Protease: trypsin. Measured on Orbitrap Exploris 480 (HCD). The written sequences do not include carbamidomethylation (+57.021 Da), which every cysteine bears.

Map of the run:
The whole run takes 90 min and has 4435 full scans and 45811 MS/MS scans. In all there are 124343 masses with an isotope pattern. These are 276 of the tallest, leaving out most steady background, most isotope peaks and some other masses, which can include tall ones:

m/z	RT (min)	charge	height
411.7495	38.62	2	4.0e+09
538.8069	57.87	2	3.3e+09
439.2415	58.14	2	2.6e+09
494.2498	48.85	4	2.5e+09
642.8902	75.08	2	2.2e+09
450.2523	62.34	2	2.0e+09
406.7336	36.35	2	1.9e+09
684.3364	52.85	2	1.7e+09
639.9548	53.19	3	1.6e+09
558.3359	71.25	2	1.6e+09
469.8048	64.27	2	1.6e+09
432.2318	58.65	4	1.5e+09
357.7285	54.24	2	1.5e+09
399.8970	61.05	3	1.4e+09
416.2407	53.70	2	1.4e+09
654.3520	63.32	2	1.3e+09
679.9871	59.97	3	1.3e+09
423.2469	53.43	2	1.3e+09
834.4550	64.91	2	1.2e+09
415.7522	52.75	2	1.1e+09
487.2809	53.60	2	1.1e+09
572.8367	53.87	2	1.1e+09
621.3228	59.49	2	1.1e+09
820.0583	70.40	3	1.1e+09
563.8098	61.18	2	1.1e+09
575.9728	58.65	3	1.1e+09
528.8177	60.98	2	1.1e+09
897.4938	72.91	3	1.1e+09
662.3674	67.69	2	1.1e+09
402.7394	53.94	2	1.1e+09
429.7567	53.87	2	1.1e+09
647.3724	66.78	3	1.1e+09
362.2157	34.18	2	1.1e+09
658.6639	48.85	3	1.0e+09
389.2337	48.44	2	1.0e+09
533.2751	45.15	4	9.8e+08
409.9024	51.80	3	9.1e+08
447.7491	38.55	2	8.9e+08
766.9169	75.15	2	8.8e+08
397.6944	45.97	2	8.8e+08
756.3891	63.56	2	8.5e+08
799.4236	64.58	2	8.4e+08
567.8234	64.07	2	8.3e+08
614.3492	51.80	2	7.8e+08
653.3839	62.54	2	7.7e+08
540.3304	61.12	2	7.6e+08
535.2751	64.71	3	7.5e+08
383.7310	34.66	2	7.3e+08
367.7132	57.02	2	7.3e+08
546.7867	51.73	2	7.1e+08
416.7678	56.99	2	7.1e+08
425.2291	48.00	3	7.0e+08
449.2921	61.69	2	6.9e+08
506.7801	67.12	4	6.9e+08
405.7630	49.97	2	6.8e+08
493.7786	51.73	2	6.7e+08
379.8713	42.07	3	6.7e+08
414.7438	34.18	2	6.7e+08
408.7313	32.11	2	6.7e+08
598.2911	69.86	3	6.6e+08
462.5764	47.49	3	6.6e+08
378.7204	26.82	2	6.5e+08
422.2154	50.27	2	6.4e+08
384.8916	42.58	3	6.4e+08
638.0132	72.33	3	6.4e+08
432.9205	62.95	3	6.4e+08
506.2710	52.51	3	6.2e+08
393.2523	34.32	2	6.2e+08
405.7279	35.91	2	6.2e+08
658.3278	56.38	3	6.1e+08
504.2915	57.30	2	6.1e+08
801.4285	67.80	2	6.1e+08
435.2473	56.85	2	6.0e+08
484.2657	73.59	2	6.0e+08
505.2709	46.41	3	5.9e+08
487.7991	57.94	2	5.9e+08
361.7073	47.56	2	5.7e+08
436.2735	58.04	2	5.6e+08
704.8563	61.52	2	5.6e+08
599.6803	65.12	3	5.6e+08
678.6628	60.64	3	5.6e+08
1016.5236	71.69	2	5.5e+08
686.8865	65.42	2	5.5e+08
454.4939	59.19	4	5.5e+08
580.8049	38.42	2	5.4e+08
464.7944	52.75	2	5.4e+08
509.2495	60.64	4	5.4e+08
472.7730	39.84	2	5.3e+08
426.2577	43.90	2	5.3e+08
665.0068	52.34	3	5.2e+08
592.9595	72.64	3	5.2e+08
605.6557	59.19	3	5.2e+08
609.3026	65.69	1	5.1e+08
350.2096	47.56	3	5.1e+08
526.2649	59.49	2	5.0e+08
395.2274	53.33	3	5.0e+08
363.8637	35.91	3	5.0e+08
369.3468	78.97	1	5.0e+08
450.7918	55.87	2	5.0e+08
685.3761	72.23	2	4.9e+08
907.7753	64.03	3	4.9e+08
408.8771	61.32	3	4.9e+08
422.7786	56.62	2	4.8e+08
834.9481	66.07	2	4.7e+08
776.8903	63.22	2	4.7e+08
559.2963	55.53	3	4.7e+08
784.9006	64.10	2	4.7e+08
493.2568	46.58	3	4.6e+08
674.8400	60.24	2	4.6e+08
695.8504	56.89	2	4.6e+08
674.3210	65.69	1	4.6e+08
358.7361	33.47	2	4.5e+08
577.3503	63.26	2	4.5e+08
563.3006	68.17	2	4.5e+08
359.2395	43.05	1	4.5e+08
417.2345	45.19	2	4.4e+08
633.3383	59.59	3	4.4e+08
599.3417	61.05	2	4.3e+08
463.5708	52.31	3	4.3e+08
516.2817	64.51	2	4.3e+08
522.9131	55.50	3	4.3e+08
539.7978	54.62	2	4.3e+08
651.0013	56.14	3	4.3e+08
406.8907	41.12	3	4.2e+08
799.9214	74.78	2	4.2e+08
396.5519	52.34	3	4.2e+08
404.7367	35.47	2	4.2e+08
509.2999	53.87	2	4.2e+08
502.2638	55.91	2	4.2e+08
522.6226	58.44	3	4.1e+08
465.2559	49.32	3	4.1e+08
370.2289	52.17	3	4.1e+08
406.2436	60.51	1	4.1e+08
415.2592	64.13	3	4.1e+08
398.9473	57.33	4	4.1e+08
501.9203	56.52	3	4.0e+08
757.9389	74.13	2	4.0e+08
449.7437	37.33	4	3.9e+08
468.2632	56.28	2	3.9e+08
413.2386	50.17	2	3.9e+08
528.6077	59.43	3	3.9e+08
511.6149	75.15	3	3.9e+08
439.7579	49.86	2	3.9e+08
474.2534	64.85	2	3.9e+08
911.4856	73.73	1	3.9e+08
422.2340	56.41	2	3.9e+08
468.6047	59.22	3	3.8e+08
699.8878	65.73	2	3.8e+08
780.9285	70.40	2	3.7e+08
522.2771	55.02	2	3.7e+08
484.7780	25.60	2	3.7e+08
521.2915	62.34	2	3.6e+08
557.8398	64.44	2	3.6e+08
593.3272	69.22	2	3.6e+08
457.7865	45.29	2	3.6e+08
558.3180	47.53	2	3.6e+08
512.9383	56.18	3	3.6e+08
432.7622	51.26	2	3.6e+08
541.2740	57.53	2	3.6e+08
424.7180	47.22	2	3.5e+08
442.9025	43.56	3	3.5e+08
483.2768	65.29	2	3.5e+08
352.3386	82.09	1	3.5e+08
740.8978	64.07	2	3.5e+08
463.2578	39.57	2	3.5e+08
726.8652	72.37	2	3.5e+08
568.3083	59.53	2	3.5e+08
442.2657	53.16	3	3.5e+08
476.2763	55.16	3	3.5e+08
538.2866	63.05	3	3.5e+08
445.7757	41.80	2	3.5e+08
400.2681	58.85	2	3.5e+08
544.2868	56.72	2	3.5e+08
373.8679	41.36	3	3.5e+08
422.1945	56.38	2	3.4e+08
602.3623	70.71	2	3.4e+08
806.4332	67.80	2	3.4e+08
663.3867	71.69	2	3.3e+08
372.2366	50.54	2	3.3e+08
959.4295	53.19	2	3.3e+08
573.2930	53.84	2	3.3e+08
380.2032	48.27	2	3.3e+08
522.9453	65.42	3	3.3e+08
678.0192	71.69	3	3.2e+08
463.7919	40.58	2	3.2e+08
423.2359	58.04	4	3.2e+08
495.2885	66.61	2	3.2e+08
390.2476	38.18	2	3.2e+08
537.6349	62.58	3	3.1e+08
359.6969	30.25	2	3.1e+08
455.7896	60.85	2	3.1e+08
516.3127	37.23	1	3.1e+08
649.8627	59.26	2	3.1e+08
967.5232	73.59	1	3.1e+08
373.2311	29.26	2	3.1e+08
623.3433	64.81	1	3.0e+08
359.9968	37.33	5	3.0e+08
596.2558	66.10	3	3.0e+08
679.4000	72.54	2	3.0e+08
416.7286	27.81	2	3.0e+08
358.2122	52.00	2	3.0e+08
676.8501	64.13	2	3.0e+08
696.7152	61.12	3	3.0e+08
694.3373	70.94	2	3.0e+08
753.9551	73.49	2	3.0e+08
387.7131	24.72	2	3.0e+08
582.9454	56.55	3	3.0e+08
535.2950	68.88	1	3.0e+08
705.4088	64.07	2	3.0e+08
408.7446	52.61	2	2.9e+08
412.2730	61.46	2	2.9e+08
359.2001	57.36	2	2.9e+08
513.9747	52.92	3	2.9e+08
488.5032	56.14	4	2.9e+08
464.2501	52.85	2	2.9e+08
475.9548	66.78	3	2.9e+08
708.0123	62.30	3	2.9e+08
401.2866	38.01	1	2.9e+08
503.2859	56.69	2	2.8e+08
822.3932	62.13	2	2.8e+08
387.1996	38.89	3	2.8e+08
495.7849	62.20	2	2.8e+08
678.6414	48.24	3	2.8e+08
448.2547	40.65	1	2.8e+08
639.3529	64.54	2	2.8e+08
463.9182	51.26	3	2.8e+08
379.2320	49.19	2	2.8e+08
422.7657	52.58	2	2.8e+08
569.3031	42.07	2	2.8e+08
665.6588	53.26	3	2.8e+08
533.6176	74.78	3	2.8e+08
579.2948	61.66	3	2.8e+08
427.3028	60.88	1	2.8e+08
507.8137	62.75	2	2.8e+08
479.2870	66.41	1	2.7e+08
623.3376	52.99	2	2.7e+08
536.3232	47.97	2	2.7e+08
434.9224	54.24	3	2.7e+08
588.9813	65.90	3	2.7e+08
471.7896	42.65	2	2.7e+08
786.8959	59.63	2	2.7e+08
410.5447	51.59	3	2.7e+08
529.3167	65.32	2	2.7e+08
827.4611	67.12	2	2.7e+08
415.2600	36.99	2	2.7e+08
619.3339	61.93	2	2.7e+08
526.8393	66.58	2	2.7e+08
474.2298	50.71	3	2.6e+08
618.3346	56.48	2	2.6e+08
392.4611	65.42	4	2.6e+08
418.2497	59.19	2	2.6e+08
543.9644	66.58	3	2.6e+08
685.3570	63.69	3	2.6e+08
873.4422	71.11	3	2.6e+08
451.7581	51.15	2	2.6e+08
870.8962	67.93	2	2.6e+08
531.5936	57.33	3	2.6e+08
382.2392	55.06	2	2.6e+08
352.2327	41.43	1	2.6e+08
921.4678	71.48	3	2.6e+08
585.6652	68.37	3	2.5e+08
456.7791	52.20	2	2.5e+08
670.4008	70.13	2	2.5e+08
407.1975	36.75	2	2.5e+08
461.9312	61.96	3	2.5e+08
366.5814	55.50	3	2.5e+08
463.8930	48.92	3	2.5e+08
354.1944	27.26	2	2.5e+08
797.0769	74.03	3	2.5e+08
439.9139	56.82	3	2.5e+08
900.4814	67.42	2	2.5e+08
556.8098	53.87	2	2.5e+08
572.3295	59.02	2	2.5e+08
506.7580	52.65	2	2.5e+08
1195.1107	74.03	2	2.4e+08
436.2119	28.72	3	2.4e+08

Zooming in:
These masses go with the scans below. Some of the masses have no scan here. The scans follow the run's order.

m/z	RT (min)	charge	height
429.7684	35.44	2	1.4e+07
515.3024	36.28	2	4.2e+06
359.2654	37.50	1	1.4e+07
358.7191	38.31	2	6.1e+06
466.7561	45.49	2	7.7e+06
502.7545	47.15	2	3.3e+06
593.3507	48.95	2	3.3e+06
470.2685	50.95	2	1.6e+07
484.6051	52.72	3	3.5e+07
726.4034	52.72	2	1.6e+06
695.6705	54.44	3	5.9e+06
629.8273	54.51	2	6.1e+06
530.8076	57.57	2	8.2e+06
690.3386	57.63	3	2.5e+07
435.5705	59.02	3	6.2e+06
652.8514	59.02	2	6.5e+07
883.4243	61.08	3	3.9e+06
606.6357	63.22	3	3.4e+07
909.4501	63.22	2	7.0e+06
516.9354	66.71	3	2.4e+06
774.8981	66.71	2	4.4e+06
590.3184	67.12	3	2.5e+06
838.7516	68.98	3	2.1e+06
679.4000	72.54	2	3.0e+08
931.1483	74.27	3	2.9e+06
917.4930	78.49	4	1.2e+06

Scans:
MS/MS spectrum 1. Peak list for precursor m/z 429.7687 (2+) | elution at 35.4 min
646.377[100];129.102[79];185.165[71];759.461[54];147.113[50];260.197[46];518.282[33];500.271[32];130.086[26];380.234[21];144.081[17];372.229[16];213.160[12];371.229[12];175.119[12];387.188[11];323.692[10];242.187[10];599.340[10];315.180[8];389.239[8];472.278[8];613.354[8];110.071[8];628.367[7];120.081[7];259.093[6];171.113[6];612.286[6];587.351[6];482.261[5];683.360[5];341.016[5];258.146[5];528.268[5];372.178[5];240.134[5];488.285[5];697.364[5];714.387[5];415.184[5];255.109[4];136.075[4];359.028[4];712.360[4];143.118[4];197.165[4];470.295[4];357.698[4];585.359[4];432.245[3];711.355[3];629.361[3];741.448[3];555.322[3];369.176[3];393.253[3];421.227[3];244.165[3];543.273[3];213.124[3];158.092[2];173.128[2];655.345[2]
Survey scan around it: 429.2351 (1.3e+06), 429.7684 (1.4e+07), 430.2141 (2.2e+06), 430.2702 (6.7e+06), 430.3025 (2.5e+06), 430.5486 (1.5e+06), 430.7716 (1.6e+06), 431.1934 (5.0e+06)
Best hit: VLKEEIK (99%)
Matched peaks:
| m/z | ion |
|---|---|
| 129.102 | y1-H2O |
| 130.086 | y1-NH3 |
| 147.113 | y1 |
| 185.165 | a2 |
| 213.160 | b2 |
| 240.134 | internal KE-H2O |
| 242.187 | y2-H2O |
| 258.146 | internal KE |
| 259.093 | internal EE |
| 260.197 | y2 |
| 315.180 | y5-NH3^2 |
| 323.692 | y5^2 |
| 369.176 | internal KEE-H2O |
| 371.229 | y3-H2O |
| 372.178 | internal EEI |
| 380.234 | y6^2 |
| 387.188 | internal KEE |
| 389.239 | y3 |
| 470.295 | b4 |
| 500.271 | y4-H2O |
| 518.282 | y4 |
| 599.340 | b5 |
| 628.367 | y5-H2O |
| 646.377 | y5 |
| 741.448 | y6-H2O |
| 759.461 | y6 |

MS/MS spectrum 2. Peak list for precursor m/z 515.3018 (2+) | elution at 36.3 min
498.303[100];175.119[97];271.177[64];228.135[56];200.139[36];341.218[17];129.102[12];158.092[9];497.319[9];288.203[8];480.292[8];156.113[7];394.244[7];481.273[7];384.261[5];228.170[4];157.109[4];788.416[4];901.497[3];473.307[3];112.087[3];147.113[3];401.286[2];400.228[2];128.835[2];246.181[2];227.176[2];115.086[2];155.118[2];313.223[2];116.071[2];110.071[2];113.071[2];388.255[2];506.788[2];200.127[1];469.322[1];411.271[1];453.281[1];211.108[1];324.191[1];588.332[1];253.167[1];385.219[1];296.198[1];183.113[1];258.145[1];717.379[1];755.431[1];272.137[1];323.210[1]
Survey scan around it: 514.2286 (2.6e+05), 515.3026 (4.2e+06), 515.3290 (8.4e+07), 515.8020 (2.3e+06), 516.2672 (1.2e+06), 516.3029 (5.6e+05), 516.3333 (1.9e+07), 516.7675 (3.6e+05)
Best hit: KLAEAEIQK (90%)
Matched peaks:
| m/z | ion |
|---|---|
| 129.102 | y1-H2O |
| 147.113 | y1 |
| 258.145 | y2-NH3 |
| 296.198 | b3-NH3 |
| 313.223 | b3 |
| 388.255 | y3 |
| 506.788 | prec-NH3^2 |
| 588.332 | y5 |
| 717.379 | y6 |
| 755.431 | b7 |
| 788.416 | y7 |
| 901.497 | y8 |

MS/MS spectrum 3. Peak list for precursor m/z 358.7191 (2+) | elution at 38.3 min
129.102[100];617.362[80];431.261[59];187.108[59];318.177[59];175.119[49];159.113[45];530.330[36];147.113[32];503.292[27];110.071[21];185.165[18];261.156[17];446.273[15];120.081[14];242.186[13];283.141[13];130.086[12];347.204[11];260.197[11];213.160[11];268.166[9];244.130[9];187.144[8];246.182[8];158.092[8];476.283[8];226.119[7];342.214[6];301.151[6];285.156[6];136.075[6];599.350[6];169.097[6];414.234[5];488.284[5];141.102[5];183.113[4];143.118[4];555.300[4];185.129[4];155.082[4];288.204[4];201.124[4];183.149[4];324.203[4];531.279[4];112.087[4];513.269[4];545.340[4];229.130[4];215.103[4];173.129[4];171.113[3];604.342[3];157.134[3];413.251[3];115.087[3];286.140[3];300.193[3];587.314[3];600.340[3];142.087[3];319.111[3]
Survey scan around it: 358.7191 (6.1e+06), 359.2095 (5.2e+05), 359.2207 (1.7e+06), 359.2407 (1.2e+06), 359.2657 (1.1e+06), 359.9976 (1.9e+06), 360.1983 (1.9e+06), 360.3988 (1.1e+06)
Best hit: VSVIGNK (99%)
Matched peaks:
| m/z | ion |
|---|---|
| 129.102 | y1-H2O |
| 130.086 | y1-NH3 |
| 143.118 | internal IG-CO |
| 147.113 | y1 |
| 159.113 | a2 |
| 169.097 | b2-H2O |
| 171.113 | internal IG |
| 185.165 | internal VI-CO |
| 187.108 | b2 |
| 213.160 | internal VI |
| 244.130 | y2-NH3 |
| 261.156 | y2 |
| 268.166 | b3-H2O |
| 285.156 | internal IGN |
| 300.193 | internal SVI |
| 301.151 | y3-NH3 |
| 318.177 | y3 |
| 413.251 | y4-H2O |
| 414.234 | y4-NH3 |
| 431.261 | y4 |
| 530.330 | y5 |
| 599.350 | y6-H2O |
| 600.340 | y6-NH3 |
| 617.362 | y6 |

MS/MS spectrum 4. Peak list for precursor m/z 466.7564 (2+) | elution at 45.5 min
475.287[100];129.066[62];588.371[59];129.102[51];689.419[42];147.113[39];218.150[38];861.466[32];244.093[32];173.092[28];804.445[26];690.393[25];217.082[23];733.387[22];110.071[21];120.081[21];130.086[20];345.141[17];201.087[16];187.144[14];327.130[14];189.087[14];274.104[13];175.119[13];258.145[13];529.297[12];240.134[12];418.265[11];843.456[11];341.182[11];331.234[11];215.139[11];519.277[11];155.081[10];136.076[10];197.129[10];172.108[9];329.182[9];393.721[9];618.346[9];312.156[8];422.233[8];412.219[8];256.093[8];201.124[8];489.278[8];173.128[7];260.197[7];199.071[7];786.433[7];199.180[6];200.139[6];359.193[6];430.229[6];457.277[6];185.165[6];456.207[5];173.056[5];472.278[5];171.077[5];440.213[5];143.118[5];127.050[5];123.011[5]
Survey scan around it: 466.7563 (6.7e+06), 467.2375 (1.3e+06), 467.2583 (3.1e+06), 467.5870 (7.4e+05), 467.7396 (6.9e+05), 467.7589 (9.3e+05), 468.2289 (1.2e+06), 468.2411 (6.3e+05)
Best hit: AGDTLGSIAK (99%)
Matched peaks:
| m/z | ion |
|---|---|
| 129.066 | b2 |
| 129.102 | y1-H2O |
| 130.086 | y1-NH3 |
| 147.113 | y1 |
| 173.056 | internal GD |
| 187.144 | internal TL-CO |
| 189.087 | internal DT-CO |
| 197.129 | internal TL-H2O |
| 199.071 | internal DT-H2O |
| 200.139 | y2-H2O |
| 201.124 | y2-NH3 |
| 215.139 | internal TL |
| 217.082 | internal DT |
| 218.150 | y2 |
| 240.134 | internal LGS-H2O |
| 244.093 | b3 |
| 256.093 | internal GDT-H2O |
| 258.145 | internal LGS |
| 274.104 | internal GDT |
| 327.130 | b4-H2O |
| 329.182 | internal GSIA |
| 331.234 | y3 |
| 345.141 | b4 |
| 359.193 | internal TLGS |
| 393.721 | y8-H2O^2 |
| 418.265 | y4 |
| 422.233 | y9-H2O^2 |
| 440.213 | b5-H2O |
| 457.277 | y5-H2O |
| 475.287 | y5 |
| 588.371 | y6 |
| 689.419 | y7 |
| 786.433 | y8-H2O |
| 804.445 | y8 |
| 843.456 | y9-H2O |
| 861.466 | y9 |

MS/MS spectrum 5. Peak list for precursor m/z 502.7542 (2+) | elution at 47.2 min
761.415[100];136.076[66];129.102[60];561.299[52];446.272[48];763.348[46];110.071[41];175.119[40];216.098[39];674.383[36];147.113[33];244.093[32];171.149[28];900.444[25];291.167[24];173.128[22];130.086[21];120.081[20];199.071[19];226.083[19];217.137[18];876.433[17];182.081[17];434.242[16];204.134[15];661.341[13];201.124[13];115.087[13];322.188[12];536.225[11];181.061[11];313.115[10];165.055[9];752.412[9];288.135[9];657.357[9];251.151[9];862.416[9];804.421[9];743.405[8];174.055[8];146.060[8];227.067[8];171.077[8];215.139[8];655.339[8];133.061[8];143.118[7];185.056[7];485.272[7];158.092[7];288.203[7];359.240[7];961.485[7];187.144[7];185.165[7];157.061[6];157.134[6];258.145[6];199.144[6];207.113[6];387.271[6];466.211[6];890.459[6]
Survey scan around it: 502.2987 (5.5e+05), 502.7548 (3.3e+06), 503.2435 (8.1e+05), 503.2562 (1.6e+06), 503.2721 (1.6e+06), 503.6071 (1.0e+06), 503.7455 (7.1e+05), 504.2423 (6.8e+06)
Best hit: NESLDSALR (99%)
Matched peaks:
| m/z | ion |
|---|---|
| 158.092 | y1-NH3 |
| 175.119 | y1 |
| 216.098 | a2 |
| 226.083 | b2-H2O |
| 227.067 | b2-NH3 |
| 244.093 | b2 |
| 288.203 | y2 |
| 313.115 | b3-H2O |
| 359.240 | y3 |
| 446.272 | y4 |
| 561.299 | y5 |
| 657.357 | y6-NH3 |
| 674.383 | y6 |
| 743.405 | y7-H2O |
| 761.415 | y7 |
| 890.459 | y8 |

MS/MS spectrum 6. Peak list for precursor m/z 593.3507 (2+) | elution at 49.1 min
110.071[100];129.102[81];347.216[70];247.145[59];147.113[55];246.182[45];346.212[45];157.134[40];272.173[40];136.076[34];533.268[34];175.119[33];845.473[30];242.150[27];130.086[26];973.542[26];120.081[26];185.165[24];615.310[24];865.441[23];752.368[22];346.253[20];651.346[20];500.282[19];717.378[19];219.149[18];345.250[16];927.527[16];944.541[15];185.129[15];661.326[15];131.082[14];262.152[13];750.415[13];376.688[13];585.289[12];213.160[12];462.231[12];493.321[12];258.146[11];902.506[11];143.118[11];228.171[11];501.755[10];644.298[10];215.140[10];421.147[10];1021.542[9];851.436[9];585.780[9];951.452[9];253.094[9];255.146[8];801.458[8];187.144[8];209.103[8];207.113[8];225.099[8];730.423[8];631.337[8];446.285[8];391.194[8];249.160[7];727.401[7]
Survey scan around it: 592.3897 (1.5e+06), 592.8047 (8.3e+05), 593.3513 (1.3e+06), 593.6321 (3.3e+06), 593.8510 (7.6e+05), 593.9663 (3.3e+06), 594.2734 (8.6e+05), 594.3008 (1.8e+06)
Best hit: AGIVKEELAQK (90%)
Matched peaks:
| m/z | ion |
|---|---|
| 129.102 | y1-H2O |
| 130.086 | y1-NH3 |
| 147.113 | y1 |
| 242.150 | b3 |
| 258.146 | y2-NH3 |
| 346.212 | y3 |
| 717.378 | y6 |
| 727.401 | b7 |
| 845.473 | y7 |
| 944.541 | y8 |

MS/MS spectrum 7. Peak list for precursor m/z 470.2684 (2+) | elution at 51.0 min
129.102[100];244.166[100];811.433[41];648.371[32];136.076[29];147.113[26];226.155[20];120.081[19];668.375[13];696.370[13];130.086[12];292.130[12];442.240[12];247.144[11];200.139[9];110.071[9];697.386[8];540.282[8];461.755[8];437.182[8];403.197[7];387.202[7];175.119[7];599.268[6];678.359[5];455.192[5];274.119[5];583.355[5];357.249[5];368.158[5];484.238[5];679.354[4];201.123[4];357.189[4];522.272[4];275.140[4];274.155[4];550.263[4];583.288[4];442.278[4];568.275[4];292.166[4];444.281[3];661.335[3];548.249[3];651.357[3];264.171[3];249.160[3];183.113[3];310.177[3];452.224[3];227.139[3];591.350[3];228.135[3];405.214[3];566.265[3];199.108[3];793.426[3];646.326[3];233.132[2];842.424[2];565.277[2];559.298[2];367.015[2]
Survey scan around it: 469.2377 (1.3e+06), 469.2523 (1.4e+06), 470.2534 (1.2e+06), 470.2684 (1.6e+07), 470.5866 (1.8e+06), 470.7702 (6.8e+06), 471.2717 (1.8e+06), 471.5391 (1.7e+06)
Best hit: KYGFSLPK (99%)
Matched peaks:
| m/z | ion |
|---|---|
| 120.081 | F immonium |
| 129.102 | y1-H2O |
| 130.086 | y1-NH3 |
| 136.076 | Y immonium |
| 147.113 | y1 |
| 183.113 | internal SL-H2O |
| 201.123 | internal SL |
| 226.155 | y2-H2O |
| 227.139 | y2-NH3 |
| 244.166 | y2 |
| 264.171 | a2 |
| 274.119 | internal GFS-H2O |
| 274.155 | b2-H2O |
| 275.140 | b2-NH3 |
| 292.130 | internal GFS |
| 292.166 | b2 |
| 357.249 | y3 |
| 368.158 | internal YGF |
| 405.214 | internal GFSL |
| 444.281 | y4 |
| 455.192 | internal YGFS |
| 461.755 | prec-NH3^2 |
| 565.277 | b5-H2O |
| 566.265 | b5-NH3 |
| 583.288 | b5 |
| 591.350 | y5 |
| 648.371 | y6 |
| 668.375 | a6 |
| 678.359 | b6-H2O |
| 696.370 | b6 |
| 793.426 | b7 |
| 811.433 | y7 |

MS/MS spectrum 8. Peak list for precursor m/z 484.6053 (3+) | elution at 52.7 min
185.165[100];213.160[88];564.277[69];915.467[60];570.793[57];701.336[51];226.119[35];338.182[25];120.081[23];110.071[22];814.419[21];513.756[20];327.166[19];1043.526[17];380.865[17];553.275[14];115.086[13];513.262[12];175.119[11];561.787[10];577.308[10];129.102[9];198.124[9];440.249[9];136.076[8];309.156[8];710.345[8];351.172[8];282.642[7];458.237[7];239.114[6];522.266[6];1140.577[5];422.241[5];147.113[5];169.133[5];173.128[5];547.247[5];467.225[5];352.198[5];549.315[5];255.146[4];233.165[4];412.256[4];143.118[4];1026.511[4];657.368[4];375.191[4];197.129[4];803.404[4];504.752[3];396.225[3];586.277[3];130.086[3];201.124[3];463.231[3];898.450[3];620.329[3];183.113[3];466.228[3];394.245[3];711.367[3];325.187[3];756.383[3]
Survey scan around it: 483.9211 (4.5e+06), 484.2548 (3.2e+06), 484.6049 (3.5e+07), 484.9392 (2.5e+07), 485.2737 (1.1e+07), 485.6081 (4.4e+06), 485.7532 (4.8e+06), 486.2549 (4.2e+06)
Best hit: VLVPQTIHPEYR (99%)
Matched peaks:
| m/z | ion |
|---|---|
| 110.071 | H immonium |
| 136.076 | Y immonium |
| 169.133 | internal VP-CO |
| 175.119 | y1 |
| 185.165 | a2 |
| 197.129 | internal VP |
| 198.124 | internal PQ-CO |
| 213.160 | b2 |
| 226.119 | internal PQ |
| 282.642 | y4^2 |
| 309.156 | internal PQT-H2O |
| 325.187 | internal VPQ |
| 327.166 | internal PQT |
| 338.182 | y2 |
| 351.172 | y5^2 |
| 352.198 | internal TIH |
| 380.865 | y9^3 |
| 440.249 | internal PQTI |
| 458.237 | y7^2 |
| 467.225 | y3 |
| 513.262 | y8-H2O^2 |
| 513.756 | y8-NH3^2 |
| 522.266 | y8^2 |
| 547.247 | y4-NH3 |
| 561.787 | y9-H2O^2 |
| 564.277 | y4 |
| 570.793 | y9^2 |
| 577.308 | internal PQTIH |
| 620.329 | y10^2 |
| 701.336 | y5 |
| 814.419 | y6 |
| 898.450 | y7-NH3 |
| 915.467 | y7 |
| 1043.526 | y8 |
| 1140.577 | y9 |

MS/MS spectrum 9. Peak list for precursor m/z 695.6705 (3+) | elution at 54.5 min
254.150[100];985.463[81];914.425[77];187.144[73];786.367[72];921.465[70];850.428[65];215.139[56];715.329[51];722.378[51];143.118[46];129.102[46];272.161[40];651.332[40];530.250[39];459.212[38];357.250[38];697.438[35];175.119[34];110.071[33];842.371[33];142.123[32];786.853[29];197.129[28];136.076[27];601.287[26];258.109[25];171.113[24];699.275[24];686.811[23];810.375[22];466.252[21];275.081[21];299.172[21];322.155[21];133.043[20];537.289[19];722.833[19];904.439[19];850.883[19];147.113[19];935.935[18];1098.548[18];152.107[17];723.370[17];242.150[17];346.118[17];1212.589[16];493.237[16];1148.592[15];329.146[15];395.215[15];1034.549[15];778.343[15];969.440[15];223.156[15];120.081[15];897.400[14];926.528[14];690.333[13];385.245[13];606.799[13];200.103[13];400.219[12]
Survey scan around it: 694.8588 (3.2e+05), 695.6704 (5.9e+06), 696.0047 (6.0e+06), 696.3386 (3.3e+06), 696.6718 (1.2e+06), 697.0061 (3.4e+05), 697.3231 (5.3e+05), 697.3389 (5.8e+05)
Best hit: LTGLQEACNLAQANAAHM(ox)R (99%)
Matched peaks:
| m/z | ion |
|---|---|
| 110.071 | H immonium |
| 133.043 | C(cam) immonium |
| 143.118 | internal GL-CO |
| 171.113 | internal GL |
| 175.119 | y1 |
| 187.144 | a2 |
| 197.129 | b2-H2O |
| 200.103 | internal AQ |
| 215.139 | b2 |
| 242.150 | internal LQ |
| 254.150 | b3-H2O |
| 258.109 | internal QE |
| 272.161 | b3 |
| 275.081 | internal CN |
| 299.172 | internal GLQ |
| 322.155 | y2 |
| 329.146 | internal QEA |
| 346.118 | internal ACN |
| 357.250 | a4 |
| 385.245 | b4 |
| 395.215 | y3-CH4SO |
| 400.219 | internal TGLQ |
| 459.212 | y3 |
| 466.252 | y4-CH4SO |
| 493.237 | y9^2 |
| 530.250 | y4 |
| 537.289 | y5-CH4SO |
| 601.287 | y5 |
| 606.799 | y11^2 |
| 651.332 | y6-CH4SO |
| 686.811 | y12^2 |
| 715.329 | y6 |
| 778.343 | y14-NH3^2 |
| 786.367 | y7 |
| 786.853 | y14^2 |
| 842.371 | y15-NH3^2 |
| 850.428 | y8-CH4SO |
| 850.883 | y15^2 |
| 897.400 | y8-NH3 |
| 914.425 | y8 |
| 921.465 | y9-CH4SO |
| 935.935 | y17^2 |
| 969.440 | b9-H2O |
| 985.463 | y9 |
| 1034.549 | y10-CH4SO |
| 1098.548 | y10 |
| 1148.592 | y11-CH4SO |
| 1212.589 | y11 |

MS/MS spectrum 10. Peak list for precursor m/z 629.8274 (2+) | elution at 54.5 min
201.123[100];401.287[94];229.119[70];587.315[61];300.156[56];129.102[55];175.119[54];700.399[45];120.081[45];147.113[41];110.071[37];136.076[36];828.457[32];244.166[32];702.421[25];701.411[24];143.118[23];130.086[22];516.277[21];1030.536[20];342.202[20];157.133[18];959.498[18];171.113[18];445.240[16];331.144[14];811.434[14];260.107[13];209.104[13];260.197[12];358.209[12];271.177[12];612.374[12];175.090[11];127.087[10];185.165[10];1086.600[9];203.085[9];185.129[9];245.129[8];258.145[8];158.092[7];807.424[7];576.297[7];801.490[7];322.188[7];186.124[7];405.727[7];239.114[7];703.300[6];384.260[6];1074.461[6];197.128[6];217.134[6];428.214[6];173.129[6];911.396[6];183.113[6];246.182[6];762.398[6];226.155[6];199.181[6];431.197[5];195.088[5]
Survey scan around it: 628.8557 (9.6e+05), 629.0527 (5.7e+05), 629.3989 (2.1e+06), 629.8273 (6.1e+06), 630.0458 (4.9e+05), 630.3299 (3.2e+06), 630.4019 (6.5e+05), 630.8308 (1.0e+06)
Best hit: DIAMQIAASNPK (99%)
Matched peaks:
| m/z | ion |
|---|---|
| 129.102 | y1-H2O |
| 130.086 | y1-NH3 |
| 147.113 | y1 |
| 157.133 | internal IA-CO |
| 175.090 | internal AM-CO |
| 185.129 | internal IA |
| 201.123 | a2 |
| 203.085 | internal AM |
| 226.155 | y2-H2O |
| 229.119 | b2 |
| 244.166 | y2 |
| 260.107 | internal MQ |
| 300.156 | b3 |
| 331.144 | internal AMQ |
| 358.209 | y3 |
| 405.727 | y8-H2O^2 |
| 428.214 | y4-NH3 |
| 431.197 | b4 |
| 445.240 | y4 |
| 516.277 | y5 |
| 587.315 | y6 |
| 700.399 | y7 |
| 811.434 | y8-NH3 |
| 828.457 | y8 |
| 959.498 | y9 |
| 1030.536 | y10 |

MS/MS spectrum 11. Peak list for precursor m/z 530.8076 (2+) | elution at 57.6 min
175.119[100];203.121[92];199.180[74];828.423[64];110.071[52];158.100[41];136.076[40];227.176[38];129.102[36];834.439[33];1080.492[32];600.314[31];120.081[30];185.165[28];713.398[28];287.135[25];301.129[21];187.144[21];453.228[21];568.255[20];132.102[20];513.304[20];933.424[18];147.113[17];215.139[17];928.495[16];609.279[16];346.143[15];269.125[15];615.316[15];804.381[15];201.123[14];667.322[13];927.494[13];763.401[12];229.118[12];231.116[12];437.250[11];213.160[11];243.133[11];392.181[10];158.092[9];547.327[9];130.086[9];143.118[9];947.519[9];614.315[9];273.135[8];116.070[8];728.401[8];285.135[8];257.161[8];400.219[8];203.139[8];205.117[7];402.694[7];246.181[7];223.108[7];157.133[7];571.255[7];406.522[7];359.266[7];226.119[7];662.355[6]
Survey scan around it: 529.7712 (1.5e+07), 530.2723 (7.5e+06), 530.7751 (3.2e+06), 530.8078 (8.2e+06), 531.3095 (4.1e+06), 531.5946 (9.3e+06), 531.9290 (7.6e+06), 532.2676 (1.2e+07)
Best hit: LLATDGMLVK (99%)
Matched peaks:
| m/z | ion |
|---|---|
| 129.102 | y1-H2O |
| 130.086 | y1-NH3 |
| 147.113 | y1 |
| 199.180 | a2 |
| 227.176 | b2 |
| 246.181 | y2 |
| 359.266 | y3 |
| 547.327 | y5 |
| 662.355 | y6 |
| 763.401 | y7 |
| 834.439 | y8 |
| 947.519 | y9 |
Likely interfering peptide: MVDIYYVR (2+, m/z 529.77): y1 175.119, b2 231.116, b3 346.143, y3 437.250, y4 600.314, y5 713.398, y6 828.423, y7 927.494

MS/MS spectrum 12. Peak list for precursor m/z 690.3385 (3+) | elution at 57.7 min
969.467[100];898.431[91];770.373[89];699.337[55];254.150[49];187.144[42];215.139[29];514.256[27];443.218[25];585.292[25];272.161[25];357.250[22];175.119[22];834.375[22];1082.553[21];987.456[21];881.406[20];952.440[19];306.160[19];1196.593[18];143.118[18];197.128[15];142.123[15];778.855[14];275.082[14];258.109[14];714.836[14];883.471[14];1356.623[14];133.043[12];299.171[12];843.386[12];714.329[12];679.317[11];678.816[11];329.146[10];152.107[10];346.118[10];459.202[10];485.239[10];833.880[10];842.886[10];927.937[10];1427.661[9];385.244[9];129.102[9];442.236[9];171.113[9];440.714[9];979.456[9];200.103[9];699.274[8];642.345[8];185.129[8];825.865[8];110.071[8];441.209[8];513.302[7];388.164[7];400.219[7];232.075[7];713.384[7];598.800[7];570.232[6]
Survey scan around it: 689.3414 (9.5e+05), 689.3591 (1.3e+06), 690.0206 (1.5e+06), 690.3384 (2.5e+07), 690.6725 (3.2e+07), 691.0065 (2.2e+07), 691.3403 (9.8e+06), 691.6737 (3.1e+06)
Against scan 9, this peptide measures about 16.00 Da lighter. The peaks in common include that scan's b2, b3, b4 and y1. Shifted by that mass: scan 9's y2 to 306.160, y3 to 443.218, y4 to 514.256, y5 to 585.292, y6 to 699.337.
Best hit: LTGLQEACNLAQANAAHMR (99%)
Matched peaks:
| m/z | ion |
|---|---|
| 110.071 | H immonium |
| 133.043 | C(cam) immonium |
| 143.118 | internal GL-CO |
| 171.113 | internal GL |
| 175.119 | y1 |
| 185.129 | internal LA |
| 187.144 | a2 |
| 197.128 | b2-H2O |
| 200.103 | internal AQ |
| 215.139 | b2 |
| 232.075 | internal AC |
| 254.150 | b3-H2O |
| 258.109 | internal QE |
| 272.161 | b3 |
| 275.082 | internal CN |
| 299.171 | internal GLQ |
| 306.160 | y2 |
| 329.146 | internal QEA |
| 346.118 | internal ACN |
| 357.250 | a4 |
| 385.244 | b4 |
| 388.164 | internal CNL |
| 400.219 | internal TGLQ |
| 441.209 | y8-NH3^2 |
| 443.218 | y3 |
| 459.202 | internal ACNL |
| 485.239 | y9^2 |
| 513.302 | b5 |
| 514.256 | y4 |
| 585.292 | y5 |
| 598.800 | y11^2 |
| 642.345 | b6 |
| 678.816 | y12^2 |
| 679.317 | y12^2 M+1 |
| 699.337 | y6 |
| 713.384 | b7 |
| 714.329 | y13^2 |
| 714.836 | y13^2 M+1 |
| 770.373 | y7 |
| 778.855 | y14^2 |
| 833.880 | y15-H2O^2 |
| 834.375 | y15-NH3^2 |
| 842.886 | y15^2 |
| 843.386 | y15^2 M+1 |
| 881.406 | y8-NH3 |
| 898.431 | y8 |
| 927.937 | y17^2 |
| 952.440 | y9-NH3 |
| 969.467 | y9 |
| 987.456 | b9 |
| 1082.553 | y10 |
| 1196.593 | y11 |
| 1356.623 | y12 |
| 1427.661 | y13 |

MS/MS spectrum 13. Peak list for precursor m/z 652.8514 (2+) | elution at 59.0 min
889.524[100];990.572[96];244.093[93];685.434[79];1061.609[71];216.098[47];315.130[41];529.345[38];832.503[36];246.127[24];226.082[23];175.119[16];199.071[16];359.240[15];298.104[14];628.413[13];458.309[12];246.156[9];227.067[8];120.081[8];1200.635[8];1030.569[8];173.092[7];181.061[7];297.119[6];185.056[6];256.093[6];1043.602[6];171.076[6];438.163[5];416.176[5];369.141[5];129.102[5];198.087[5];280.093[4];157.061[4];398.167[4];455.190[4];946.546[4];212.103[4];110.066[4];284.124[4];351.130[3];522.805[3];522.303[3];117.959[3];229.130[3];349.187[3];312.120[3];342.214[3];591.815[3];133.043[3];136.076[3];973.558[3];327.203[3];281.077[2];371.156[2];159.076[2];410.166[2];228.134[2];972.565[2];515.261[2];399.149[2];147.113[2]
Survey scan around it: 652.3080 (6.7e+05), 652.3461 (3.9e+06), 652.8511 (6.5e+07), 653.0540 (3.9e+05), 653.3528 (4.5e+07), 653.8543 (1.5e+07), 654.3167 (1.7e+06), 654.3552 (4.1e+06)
Best hit: NEATGFGVAVIAR (99%)
Matched peaks:
| m/z | ion |
|---|---|
| 120.081 | F immonium |
| 159.076 | internal TG |
| 173.092 | internal AT |
| 175.119 | y1 |
| 216.098 | a2 |
| 226.082 | b2-H2O |
| 227.067 | b2-NH3 |
| 228.134 | internal GVA |
| 229.130 | y2-NH3 |
| 244.093 | b2 |
| 246.156 | y2 |
| 297.119 | b3-H2O |
| 298.104 | b3-NH3 |
| 315.130 | b3 |
| 327.203 | internal GVAV |
| 342.214 | y3-NH3 |
| 359.240 | y3 |
| 398.167 | b4-H2O |
| 399.149 | b4-NH3 |
| 416.176 | b4 |
| 455.190 | b5-H2O |
| 458.309 | y4 |
| 522.303 | y11-H2O^2 |
| 522.805 | y11-H2O^2 M+1 |
| 529.345 | y5 |
| 628.413 | y6 |
| 685.434 | y7 |
| 832.503 | y8 |
| 889.524 | y9 |
| 972.565 | y10-H2O |
| 990.572 | y10 |
| 1043.602 | y11-H2O |
| 1061.609 | y11 |

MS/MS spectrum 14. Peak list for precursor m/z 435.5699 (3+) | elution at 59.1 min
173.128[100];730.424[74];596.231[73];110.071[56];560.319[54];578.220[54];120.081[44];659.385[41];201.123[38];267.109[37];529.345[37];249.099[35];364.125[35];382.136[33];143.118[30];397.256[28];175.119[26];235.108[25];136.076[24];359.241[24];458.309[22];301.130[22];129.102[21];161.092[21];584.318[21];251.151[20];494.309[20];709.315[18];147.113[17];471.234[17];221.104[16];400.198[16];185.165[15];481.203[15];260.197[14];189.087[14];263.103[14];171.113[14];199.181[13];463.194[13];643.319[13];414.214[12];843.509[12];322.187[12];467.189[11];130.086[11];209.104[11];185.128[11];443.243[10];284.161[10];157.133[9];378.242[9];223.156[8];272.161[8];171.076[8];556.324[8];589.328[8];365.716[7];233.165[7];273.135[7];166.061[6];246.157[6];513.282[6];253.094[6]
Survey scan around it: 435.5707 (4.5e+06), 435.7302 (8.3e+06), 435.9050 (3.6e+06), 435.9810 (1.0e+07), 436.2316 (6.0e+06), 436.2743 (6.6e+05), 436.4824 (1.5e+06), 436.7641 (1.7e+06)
Same neutral mass as scan 13, in a different charge state and at about the same time. The peaks in common include scan 13's y1, y2, y3, y4 and y5.
Best hit: NEATGFGVAVIAR (90%)
Matched peaks:
| m/z | ion |
|---|---|
| 120.081 | F immonium |
| 175.119 | y1 |
| 246.157 | y2 |
| 359.241 | y3 |
| 458.309 | y4 |
| 529.345 | y5 |
Likely interfering peptide: EHDVDITSLAVYHLK (4+, m/z 435.73): y1 147.113, y2 260.197, b2 267.109, b3 382.136, y3 397.256, b4 481.203, y4 560.319, b5 596.231, y5 659.385, b6 709.315, y6 730.424, y7 843.509

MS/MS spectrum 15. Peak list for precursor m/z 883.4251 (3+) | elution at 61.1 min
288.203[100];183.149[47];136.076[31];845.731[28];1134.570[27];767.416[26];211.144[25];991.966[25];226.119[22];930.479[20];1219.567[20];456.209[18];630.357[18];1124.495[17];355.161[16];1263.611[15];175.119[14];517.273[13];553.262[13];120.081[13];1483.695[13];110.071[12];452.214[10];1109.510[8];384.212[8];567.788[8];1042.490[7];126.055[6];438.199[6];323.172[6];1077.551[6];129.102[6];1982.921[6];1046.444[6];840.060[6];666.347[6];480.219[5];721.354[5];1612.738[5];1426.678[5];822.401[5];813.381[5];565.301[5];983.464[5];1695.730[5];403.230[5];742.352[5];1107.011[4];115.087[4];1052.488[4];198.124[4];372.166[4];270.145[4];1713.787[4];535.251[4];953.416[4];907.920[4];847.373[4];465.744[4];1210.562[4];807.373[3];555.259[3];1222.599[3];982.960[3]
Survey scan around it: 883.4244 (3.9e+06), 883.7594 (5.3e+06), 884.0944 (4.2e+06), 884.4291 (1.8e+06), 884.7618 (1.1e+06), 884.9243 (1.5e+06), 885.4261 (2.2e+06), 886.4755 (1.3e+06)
Best hit: LPPQETPATTEGYEGFYHLNDIR (99%)
Matched peaks:
| m/z | ion |
|---|---|
| 110.071 | H immonium |
| 120.081 | F immonium |
| 136.076 | Y immonium |
| 175.119 | y1 |
| 183.149 | a2 |
| 198.124 | internal PQ-CO |
| 211.144 | b2 |
| 226.119 | internal PQ |
| 270.145 | internal TPA |
| 288.203 | y2 |
| 323.172 | internal PPQ |
| 355.161 | internal PQE |
| 384.212 | y6^2 |
| 403.230 | y3 |
| 452.214 | internal PPQE |
| 456.209 | internal PQET |
| 465.744 | y7^2 |
| 480.219 | internal HLND |
| 517.273 | y4 |
| 553.262 | internal PPQET |
| 565.301 | b5 |
| 567.788 | y9^2 |
| 630.357 | y5 |
| 666.347 | b6 |
| 742.352 | y12^2 |
| 767.416 | y6 |
| 813.381 | y21^3 |
| 845.731 | y22^3 |
| 907.920 | y15^2 |
| 930.479 | y7 |
| 982.960 | y17-H2O^2 |
| 983.464 | y17-H2O^2 M+1 |
| 991.966 | y17^2 |
| 1042.490 | y18^2 |
| 1077.551 | y8 |
| 1107.011 | y19^2 |
| 1134.570 | y9 |
| 1210.562 | y21-H2O^2 |
| 1219.567 | y21^2 |
| 1222.599 | b12 |
| 1263.611 | y10 |
| 1426.678 | y11 |
| 1483.695 | y12 |
| 1612.738 | y13 |
| 1713.787 | y14 |
| 1982.921 | y17 |

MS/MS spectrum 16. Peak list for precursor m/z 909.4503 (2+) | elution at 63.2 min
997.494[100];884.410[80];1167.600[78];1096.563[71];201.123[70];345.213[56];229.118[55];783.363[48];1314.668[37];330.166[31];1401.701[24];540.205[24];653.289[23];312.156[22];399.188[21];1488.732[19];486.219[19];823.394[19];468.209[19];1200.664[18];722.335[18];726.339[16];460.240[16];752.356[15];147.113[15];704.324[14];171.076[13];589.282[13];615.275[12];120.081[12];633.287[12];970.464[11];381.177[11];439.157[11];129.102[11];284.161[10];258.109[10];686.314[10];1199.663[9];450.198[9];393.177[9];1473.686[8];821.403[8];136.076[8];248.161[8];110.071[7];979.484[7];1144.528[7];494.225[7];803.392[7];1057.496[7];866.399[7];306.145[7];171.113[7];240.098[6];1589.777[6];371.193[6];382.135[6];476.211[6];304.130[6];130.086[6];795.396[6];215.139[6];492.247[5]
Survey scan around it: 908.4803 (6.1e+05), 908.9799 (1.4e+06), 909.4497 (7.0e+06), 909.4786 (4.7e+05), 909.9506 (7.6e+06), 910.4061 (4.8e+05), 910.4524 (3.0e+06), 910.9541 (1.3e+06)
Best hit: DLTSSFAVITGHEDPTK (99%)
Matched peaks:
| m/z | ion |
|---|---|
| 110.071 | H immonium |
| 120.081 | F immonium |
| 129.102 | y1-H2O |
| 130.086 | y1-NH3 |
| 147.113 | y1 |
| 171.113 | internal AV |
| 201.123 | a2 |
| 215.139 | internal LT |
| 229.118 | b2 |
| 248.161 | y2 |
| 306.145 | internal SFA |
| 312.156 | b3-H2O |
| 330.166 | b3 |
| 345.213 | y3 |
| 382.135 | internal HED |
| 393.177 | internal SSFA |
| 399.188 | b4-H2O |
| 439.157 | internal GHED |
| 460.240 | y4 |
| 486.219 | b5-H2O |
| 589.282 | y5 |
| 633.287 | b6-H2O |
| 704.324 | b7-H2O |
| 722.335 | b7 |
| 726.339 | y6 |
| 783.363 | y7 |
| 795.396 | y15^2 |
| 803.392 | b8-H2O |
| 821.403 | b8 |
| 866.399 | y8-H2O |
| 884.410 | y8 |
| 979.484 | y9-H2O |
| 997.494 | y9 |
| 1096.563 | y10 |
| 1167.600 | y11 |
| 1314.668 | y12 |
| 1401.701 | y13 |
| 1473.686 | b14 |
| 1488.732 | y14 |
| 1589.777 | y15 |

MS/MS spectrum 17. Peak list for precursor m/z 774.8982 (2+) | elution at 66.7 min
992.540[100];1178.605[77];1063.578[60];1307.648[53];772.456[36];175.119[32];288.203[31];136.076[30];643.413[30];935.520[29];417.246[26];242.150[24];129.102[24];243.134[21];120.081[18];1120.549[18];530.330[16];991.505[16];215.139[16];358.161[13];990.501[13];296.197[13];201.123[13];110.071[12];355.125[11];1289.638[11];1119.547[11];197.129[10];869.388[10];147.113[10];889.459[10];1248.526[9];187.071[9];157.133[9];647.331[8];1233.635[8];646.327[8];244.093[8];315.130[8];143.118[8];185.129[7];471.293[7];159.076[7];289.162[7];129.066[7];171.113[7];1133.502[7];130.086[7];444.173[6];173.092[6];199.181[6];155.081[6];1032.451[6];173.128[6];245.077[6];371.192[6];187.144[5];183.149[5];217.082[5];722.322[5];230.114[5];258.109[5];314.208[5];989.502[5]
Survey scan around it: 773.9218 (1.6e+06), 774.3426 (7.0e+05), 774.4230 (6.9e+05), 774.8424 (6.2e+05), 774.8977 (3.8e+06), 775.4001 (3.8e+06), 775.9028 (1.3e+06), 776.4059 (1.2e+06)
Best hit: GAIEDAGYELIEIR (99%)
Matched peaks:
| m/z | ion |
|---|---|
| 129.066 | b2 |
| 136.076 | Y immonium |
| 157.133 | internal AI-CO |
| 159.076 | internal DA-CO |
| 175.119 | y1 |
| 185.129 | internal AI |
| 187.071 | internal DA |
| 215.139 | internal IE-CO |
| 217.082 | internal ED-CO |
| 242.150 | b3 |
| 243.134 | internal IE |
| 244.093 | internal DAG |
| 245.077 | internal ED |
| 288.203 | y2 |
| 358.161 | internal IED |
| 371.192 | b4 |
| 417.246 | y3 |
| 530.330 | y4 |
| 643.413 | y5 |
| 772.456 | y6 |
| 935.520 | y7 |
| 992.540 | y8 |
| 1063.578 | y9 |
| 1178.605 | y10 |
| 1289.638 | y11-H2O |
| 1307.648 | y11 |

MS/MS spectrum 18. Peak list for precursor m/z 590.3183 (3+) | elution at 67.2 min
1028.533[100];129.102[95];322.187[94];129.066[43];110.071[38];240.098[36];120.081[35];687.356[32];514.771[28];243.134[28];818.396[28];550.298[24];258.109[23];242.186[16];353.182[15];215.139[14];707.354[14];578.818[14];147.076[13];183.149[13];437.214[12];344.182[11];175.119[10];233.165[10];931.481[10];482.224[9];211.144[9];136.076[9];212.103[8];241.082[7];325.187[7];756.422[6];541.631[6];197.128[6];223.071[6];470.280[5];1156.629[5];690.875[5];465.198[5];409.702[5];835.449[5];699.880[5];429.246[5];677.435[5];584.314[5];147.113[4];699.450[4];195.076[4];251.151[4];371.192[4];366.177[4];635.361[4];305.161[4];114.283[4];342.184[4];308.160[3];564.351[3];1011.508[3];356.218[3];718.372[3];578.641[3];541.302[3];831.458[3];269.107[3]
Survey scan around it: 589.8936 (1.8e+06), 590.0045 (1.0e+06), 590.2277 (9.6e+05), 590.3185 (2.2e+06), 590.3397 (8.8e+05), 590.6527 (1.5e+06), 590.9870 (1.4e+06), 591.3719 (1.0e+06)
Best hit: EQLELKPIMHLDFR (99%)
Matched peaks:
| m/z | ion |
|---|---|
| 110.071 | H immonium |
| 120.081 | F immonium |
| 175.119 | y1 |
| 183.149 | internal PI-CO |
| 211.144 | internal PI |
| 215.139 | internal LE-CO |
| 240.098 | b2-H2O |
| 241.082 | b2-NH3 |
| 242.186 | internal LK |
| 243.134 | internal LE |
| 251.151 | internal HL |
| 258.109 | b2 |
| 269.107 | internal MH |
| 305.161 | y2-NH3 |
| 322.187 | y2 |
| 342.184 | internal PIM |
| 344.182 | y5^2 |
| 353.182 | b3-H2O |
| 356.218 | internal LEL |
| 366.177 | internal HLD |
| 371.192 | b3 |
| 409.702 | y6^2 |
| 437.214 | y3 |
| 470.280 | internal KPIM |
| 482.224 | b4-H2O |
| 514.771 | y8^2 |
| 550.298 | y4 |
| 578.818 | y9^2 |
| 584.314 | prec-H2O^3 |
| 635.361 | y10^2 |
| 687.356 | y5 |
| 690.875 | y11-H2O^2 |
| 699.880 | y11^2 |
| 707.354 | internal PIMHLD |
| 756.422 | y12^2 |
| 818.396 | y6 |
| 931.481 | y7 |
| 1011.508 | y8-NH3 |
| 1028.533 | y8 |
| 1156.629 | y9 |

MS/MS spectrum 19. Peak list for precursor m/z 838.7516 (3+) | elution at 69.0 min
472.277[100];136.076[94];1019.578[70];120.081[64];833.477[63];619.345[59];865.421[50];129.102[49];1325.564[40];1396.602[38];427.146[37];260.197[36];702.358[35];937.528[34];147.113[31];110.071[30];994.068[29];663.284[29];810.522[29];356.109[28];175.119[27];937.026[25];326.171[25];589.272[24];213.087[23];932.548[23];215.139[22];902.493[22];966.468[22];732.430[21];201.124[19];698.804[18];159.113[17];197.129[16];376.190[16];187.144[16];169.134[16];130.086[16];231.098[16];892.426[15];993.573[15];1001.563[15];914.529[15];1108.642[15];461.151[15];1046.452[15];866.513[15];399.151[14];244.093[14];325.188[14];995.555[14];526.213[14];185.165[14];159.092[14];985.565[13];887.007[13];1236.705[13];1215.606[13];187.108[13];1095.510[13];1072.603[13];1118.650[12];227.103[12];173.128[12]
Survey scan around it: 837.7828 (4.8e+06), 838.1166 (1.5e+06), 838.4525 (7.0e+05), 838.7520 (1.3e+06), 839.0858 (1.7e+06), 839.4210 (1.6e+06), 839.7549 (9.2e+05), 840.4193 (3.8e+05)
Best hit: YGRPDIYTEDDAVSVTIFPDLK (99%)
Matched peaks:
| m/z | ion |
|---|---|
| 120.081 | F immonium |
| 129.102 | y1-H2O |
| 130.086 | y1-NH3 |
| 136.076 | Y immonium |
| 147.113 | y1 |
| 159.113 | internal VS-CO |
| 173.128 | internal VT-CO |
| 187.108 | internal VS |
| 187.144 | internal TI-CO |
| 197.129 | internal TI-H2O |
| 201.124 | internal VT |
| 213.087 | internal PD |
| 215.139 | internal TI |
| 231.098 | internal TE |
| 260.197 | y2 |
| 326.171 | internal PDI |
| 461.151 | internal TEDD |
| 472.277 | y4 |
| 589.272 | b5 |
| 619.345 | y5 |
| 663.284 | b11^2 |
| 698.804 | b12^2 |
| 702.358 | b6 |
| 732.430 | y6 |
| 833.477 | y7 |
| 865.421 | b7 |
| 914.529 | y8-H2O |
| 932.548 | y8 |
| 966.468 | b8 |
| 1001.563 | y9-H2O |
| 1019.578 | y9 |
| 1095.510 | b9 |
| 1118.650 | y10 |
| 1325.564 | b11 |
| 1396.602 | b12 |

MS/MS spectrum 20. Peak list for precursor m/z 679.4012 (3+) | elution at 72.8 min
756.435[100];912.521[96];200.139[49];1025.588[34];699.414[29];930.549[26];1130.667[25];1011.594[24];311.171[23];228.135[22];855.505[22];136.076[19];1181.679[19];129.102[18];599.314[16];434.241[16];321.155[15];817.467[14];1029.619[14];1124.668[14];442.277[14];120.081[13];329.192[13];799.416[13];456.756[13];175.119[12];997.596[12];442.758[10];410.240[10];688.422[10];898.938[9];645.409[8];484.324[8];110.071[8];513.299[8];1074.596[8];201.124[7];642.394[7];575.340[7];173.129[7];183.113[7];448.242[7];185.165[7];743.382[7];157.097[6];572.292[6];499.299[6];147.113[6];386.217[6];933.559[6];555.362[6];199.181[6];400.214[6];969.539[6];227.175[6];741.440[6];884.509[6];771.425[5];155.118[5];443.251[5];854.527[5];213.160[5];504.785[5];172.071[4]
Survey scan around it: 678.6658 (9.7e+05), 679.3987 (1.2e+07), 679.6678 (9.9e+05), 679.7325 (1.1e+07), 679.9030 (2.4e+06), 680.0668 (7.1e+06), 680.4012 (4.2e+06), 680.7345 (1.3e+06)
Best hit: GNPFRNILLVGVGGSILGPR (90%)
Matched peaks:
| m/z | ion |
|---|---|
| 120.081 | F immonium |
| 129.102 | internal VG-CO |
| 157.097 | internal VG |
| 172.071 | b2 |
| 173.129 | internal SI-CO |
| 175.119 | y1 |
| 183.113 | internal SI-H2O |
| 185.165 | internal LV-CO |
| 199.181 | internal IL-CO |
| 201.124 | internal SI |
| 213.160 | internal LV |
| 227.175 | internal IL |
| 329.192 | y3 |
| 400.214 | b7^2 |
| 442.277 | y4 |
| 448.242 | b8-NH3^2 |
| 456.756 | b8^2 |
| 504.785 | b9-NH3^2 |
| 513.299 | b9^2 |
| 555.362 | y5 |
| 572.292 | b5 |
| 642.394 | y6 |
| 699.414 | y7 |
| 741.440 | internal PFRNIL |
| 756.435 | y8 |
| 771.425 | a7 |
| 799.416 | b7 |
| 855.505 | y9 |
| 997.596 | a9 |
| 1011.594 | y11 |
| 1025.588 | b9 |
| 1181.679 | b11 |
Likely interfering peptide: NLTVLELSELVK (2+, m/z 679.40): y1 147.113, b2 228.135, y5 575.340, y6 688.422, y7 817.467, y8 930.549, y9 1029.619, y10 1130.667

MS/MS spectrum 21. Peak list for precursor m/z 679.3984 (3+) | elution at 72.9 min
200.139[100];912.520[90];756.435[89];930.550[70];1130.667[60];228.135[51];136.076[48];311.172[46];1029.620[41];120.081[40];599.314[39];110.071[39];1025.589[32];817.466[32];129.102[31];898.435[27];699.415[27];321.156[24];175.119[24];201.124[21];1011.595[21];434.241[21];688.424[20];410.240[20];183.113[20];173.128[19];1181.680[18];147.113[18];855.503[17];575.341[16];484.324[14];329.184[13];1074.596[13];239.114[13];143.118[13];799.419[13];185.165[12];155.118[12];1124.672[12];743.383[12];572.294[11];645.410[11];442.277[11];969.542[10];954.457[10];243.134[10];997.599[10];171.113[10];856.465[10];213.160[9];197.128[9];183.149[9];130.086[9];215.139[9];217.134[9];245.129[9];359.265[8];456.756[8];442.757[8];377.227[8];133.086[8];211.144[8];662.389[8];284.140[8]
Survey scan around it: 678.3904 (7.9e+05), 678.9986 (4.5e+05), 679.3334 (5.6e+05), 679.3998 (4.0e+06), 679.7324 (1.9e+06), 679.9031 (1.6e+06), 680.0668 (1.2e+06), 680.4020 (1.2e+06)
Same precursor as scan 20 and at about the same time. Recurring here: scan 20's b9, b11, y1, y4, y7, y8, y9 and y11.
Best hit: GNPFRNILLVGVGGSILGPR (99%)
Matched peaks:
| m/z | ion |
|---|---|
| 120.081 | F immonium |
| 175.119 | y1 |
| 442.277 | y4 |
| 456.756 | b8^2 |
| 572.294 | b5 |
| 699.415 | y7 |
| 756.435 | y8 |
| 799.419 | b7 |
| 855.503 | y9 |
| 997.599 | a9 |
| 1011.595 | y11 |
| 1025.589 | b9 |
| 1181.680 | b11 |
Likely interfering peptide: NLTVLELSELVK (2+, m/z 679.40): y1 147.113, b2 228.135, b3 329.184, y3 359.265, y5 575.341, y6 688.424, y7 817.466, y8 930.550, y9 1029.620, y10 1130.667

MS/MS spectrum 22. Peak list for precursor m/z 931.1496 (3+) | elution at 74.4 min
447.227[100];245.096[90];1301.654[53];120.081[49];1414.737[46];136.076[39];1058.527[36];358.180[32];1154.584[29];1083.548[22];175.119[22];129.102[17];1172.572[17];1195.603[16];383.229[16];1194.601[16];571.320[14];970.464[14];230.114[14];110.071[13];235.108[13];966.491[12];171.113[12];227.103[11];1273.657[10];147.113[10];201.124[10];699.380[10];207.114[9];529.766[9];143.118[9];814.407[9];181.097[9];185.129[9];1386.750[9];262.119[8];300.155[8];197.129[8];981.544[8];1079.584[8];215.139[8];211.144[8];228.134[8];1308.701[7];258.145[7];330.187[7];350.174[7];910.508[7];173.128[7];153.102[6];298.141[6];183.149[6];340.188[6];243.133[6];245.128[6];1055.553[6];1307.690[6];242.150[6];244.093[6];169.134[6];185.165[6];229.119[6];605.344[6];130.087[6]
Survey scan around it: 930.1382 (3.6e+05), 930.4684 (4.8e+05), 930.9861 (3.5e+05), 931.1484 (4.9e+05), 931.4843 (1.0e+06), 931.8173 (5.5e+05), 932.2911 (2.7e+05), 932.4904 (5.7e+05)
Best hit: AVANVNEVIAPELEGLNPFDQPAIDR (90%)
Matched peaks:
| m/z | ion |
|---|---|
| 120.081 | F immonium |
| 143.118 | a2 |
| 153.102 | b2-H2O |
| 171.113 | b2 |
| 175.119 | y1 |
| 242.150 | b3 |
| 298.141 | internal APE |
| 300.155 | internal LEG |
| 340.188 | internal PEL |
| 529.766 | y9^2 |
| 571.320 | y5 |
| 699.380 | y6 |
| 814.407 | y7 |
| 910.508 | b9 |
| 981.544 | b10 |
| 1058.527 | y9 |
| 1172.572 | y10 |

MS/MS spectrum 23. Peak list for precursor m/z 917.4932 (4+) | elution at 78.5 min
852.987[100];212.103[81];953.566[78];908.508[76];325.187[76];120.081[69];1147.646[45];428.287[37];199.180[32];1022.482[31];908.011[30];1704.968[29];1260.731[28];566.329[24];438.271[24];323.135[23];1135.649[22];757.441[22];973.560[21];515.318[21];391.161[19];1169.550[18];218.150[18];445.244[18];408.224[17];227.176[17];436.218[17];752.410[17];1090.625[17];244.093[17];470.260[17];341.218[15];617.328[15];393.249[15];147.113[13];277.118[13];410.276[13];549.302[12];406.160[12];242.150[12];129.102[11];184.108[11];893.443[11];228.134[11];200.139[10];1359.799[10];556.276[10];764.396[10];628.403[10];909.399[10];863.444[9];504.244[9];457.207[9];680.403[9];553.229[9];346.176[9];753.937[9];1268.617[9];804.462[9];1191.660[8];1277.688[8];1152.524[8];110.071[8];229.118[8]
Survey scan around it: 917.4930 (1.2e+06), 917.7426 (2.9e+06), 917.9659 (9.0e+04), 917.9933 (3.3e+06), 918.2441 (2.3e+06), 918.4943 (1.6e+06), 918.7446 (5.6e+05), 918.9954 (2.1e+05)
Best hit: IINEFFEEFVEPNLIQPTFVIGHPVEISPLAK (99%)
Matched peaks:
| m/z | ion |
|---|---|
| 110.071 | H immonium |
| 120.081 | F immonium |
| 129.102 | y1-H2O |
| 147.113 | y1 |
| 184.108 | internal PN-CO |
| 199.180 | a2 |
| 200.139 | y2-H2O |
| 212.103 | internal PN |
| 218.150 | y2 |
| 227.176 | b2 |
| 228.134 | internal IN |
| 229.118 | internal VE |
| 242.150 | internal IQ |
| 244.093 | internal NE |
| 277.118 | internal EF |
| 325.187 | internal PNL |
| 341.218 | b3 |
| 346.176 | internal PTF |
| 391.161 | internal NEF |
| 406.160 | internal FEE |
| 410.276 | y4-H2O |
| 428.287 | y4 |
| 438.271 | internal PNLI |
| 445.244 | internal PTFV |
| 470.260 | b4 |
| 504.244 | internal INEF |
| 515.318 | y5 |
| 553.229 | internal EFFE |
| 566.329 | internal PNLIQ |
| 617.328 | b5 |
| 628.403 | y6 |
| 680.403 | y13^2 |
| 753.937 | y14^2 |
| 757.441 | y7 |
| 764.396 | b6 |
| 804.462 | y15^2 |
| 852.987 | y16^2 |
| 893.443 | b7 |
| 908.011 | y17-H2O^2 |
| 908.508 | y17-NH3^2 |
| 953.566 | y9 |
| 973.560 | y18^2 |
| 1022.482 | b8 |
| 1090.625 | y10 |
| 1135.649 | y21^2 |
| 1147.646 | y11 |
| 1152.524 | b9-NH3 |
| 1169.550 | b9 |
| 1191.660 | y22-NH3^2 |
| 1260.731 | y12 |
| 1268.617 | b10 |
| 1359.799 | y13 |
| 1704.968 | y16 |

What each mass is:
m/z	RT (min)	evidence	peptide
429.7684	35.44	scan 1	VLKEEIK
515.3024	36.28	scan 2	KLAEAEIQK
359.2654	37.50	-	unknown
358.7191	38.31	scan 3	VSVIGNK
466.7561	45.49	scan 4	AGDTLGSIAK
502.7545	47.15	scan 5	NESLDSALR
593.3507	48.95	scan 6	AGIVKEELAQK
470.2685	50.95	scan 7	KYGFSLPK
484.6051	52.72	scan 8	VLVPQTIHPEYR
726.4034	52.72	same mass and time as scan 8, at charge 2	VLVPQTIHPEYR
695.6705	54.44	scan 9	LTGLQEACNLAQANAAHM(ox)R
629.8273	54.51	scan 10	DIAMQIAASNPK
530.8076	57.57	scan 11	LLATDGMLVK
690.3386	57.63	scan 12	LTGLQEACNLAQANAAHMR
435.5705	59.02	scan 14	NEATGFGVAVIAR
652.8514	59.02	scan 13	NEATGFGVAVIAR
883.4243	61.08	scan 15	LPPQETPATTEGYEGFYHLNDIR
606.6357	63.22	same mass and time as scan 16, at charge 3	DLTSSFAVITGHEDPTK
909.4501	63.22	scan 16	DLTSSFAVITGHEDPTK
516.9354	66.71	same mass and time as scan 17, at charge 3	GAIEDAGYELIEIR
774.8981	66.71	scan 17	GAIEDAGYELIEIR
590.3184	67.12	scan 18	EQLELKPIMHLDFR
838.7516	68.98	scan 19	YGRPDIYTEDDAVSVTIFPDLK
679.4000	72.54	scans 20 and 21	GNPFRNILLVGVGGSILGPR
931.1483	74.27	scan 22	AVANVNEVIAPELEGLNPFDQPAIDR
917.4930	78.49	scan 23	IINEFFEEFVEPNLIQPTFVIGHPVEISPLAK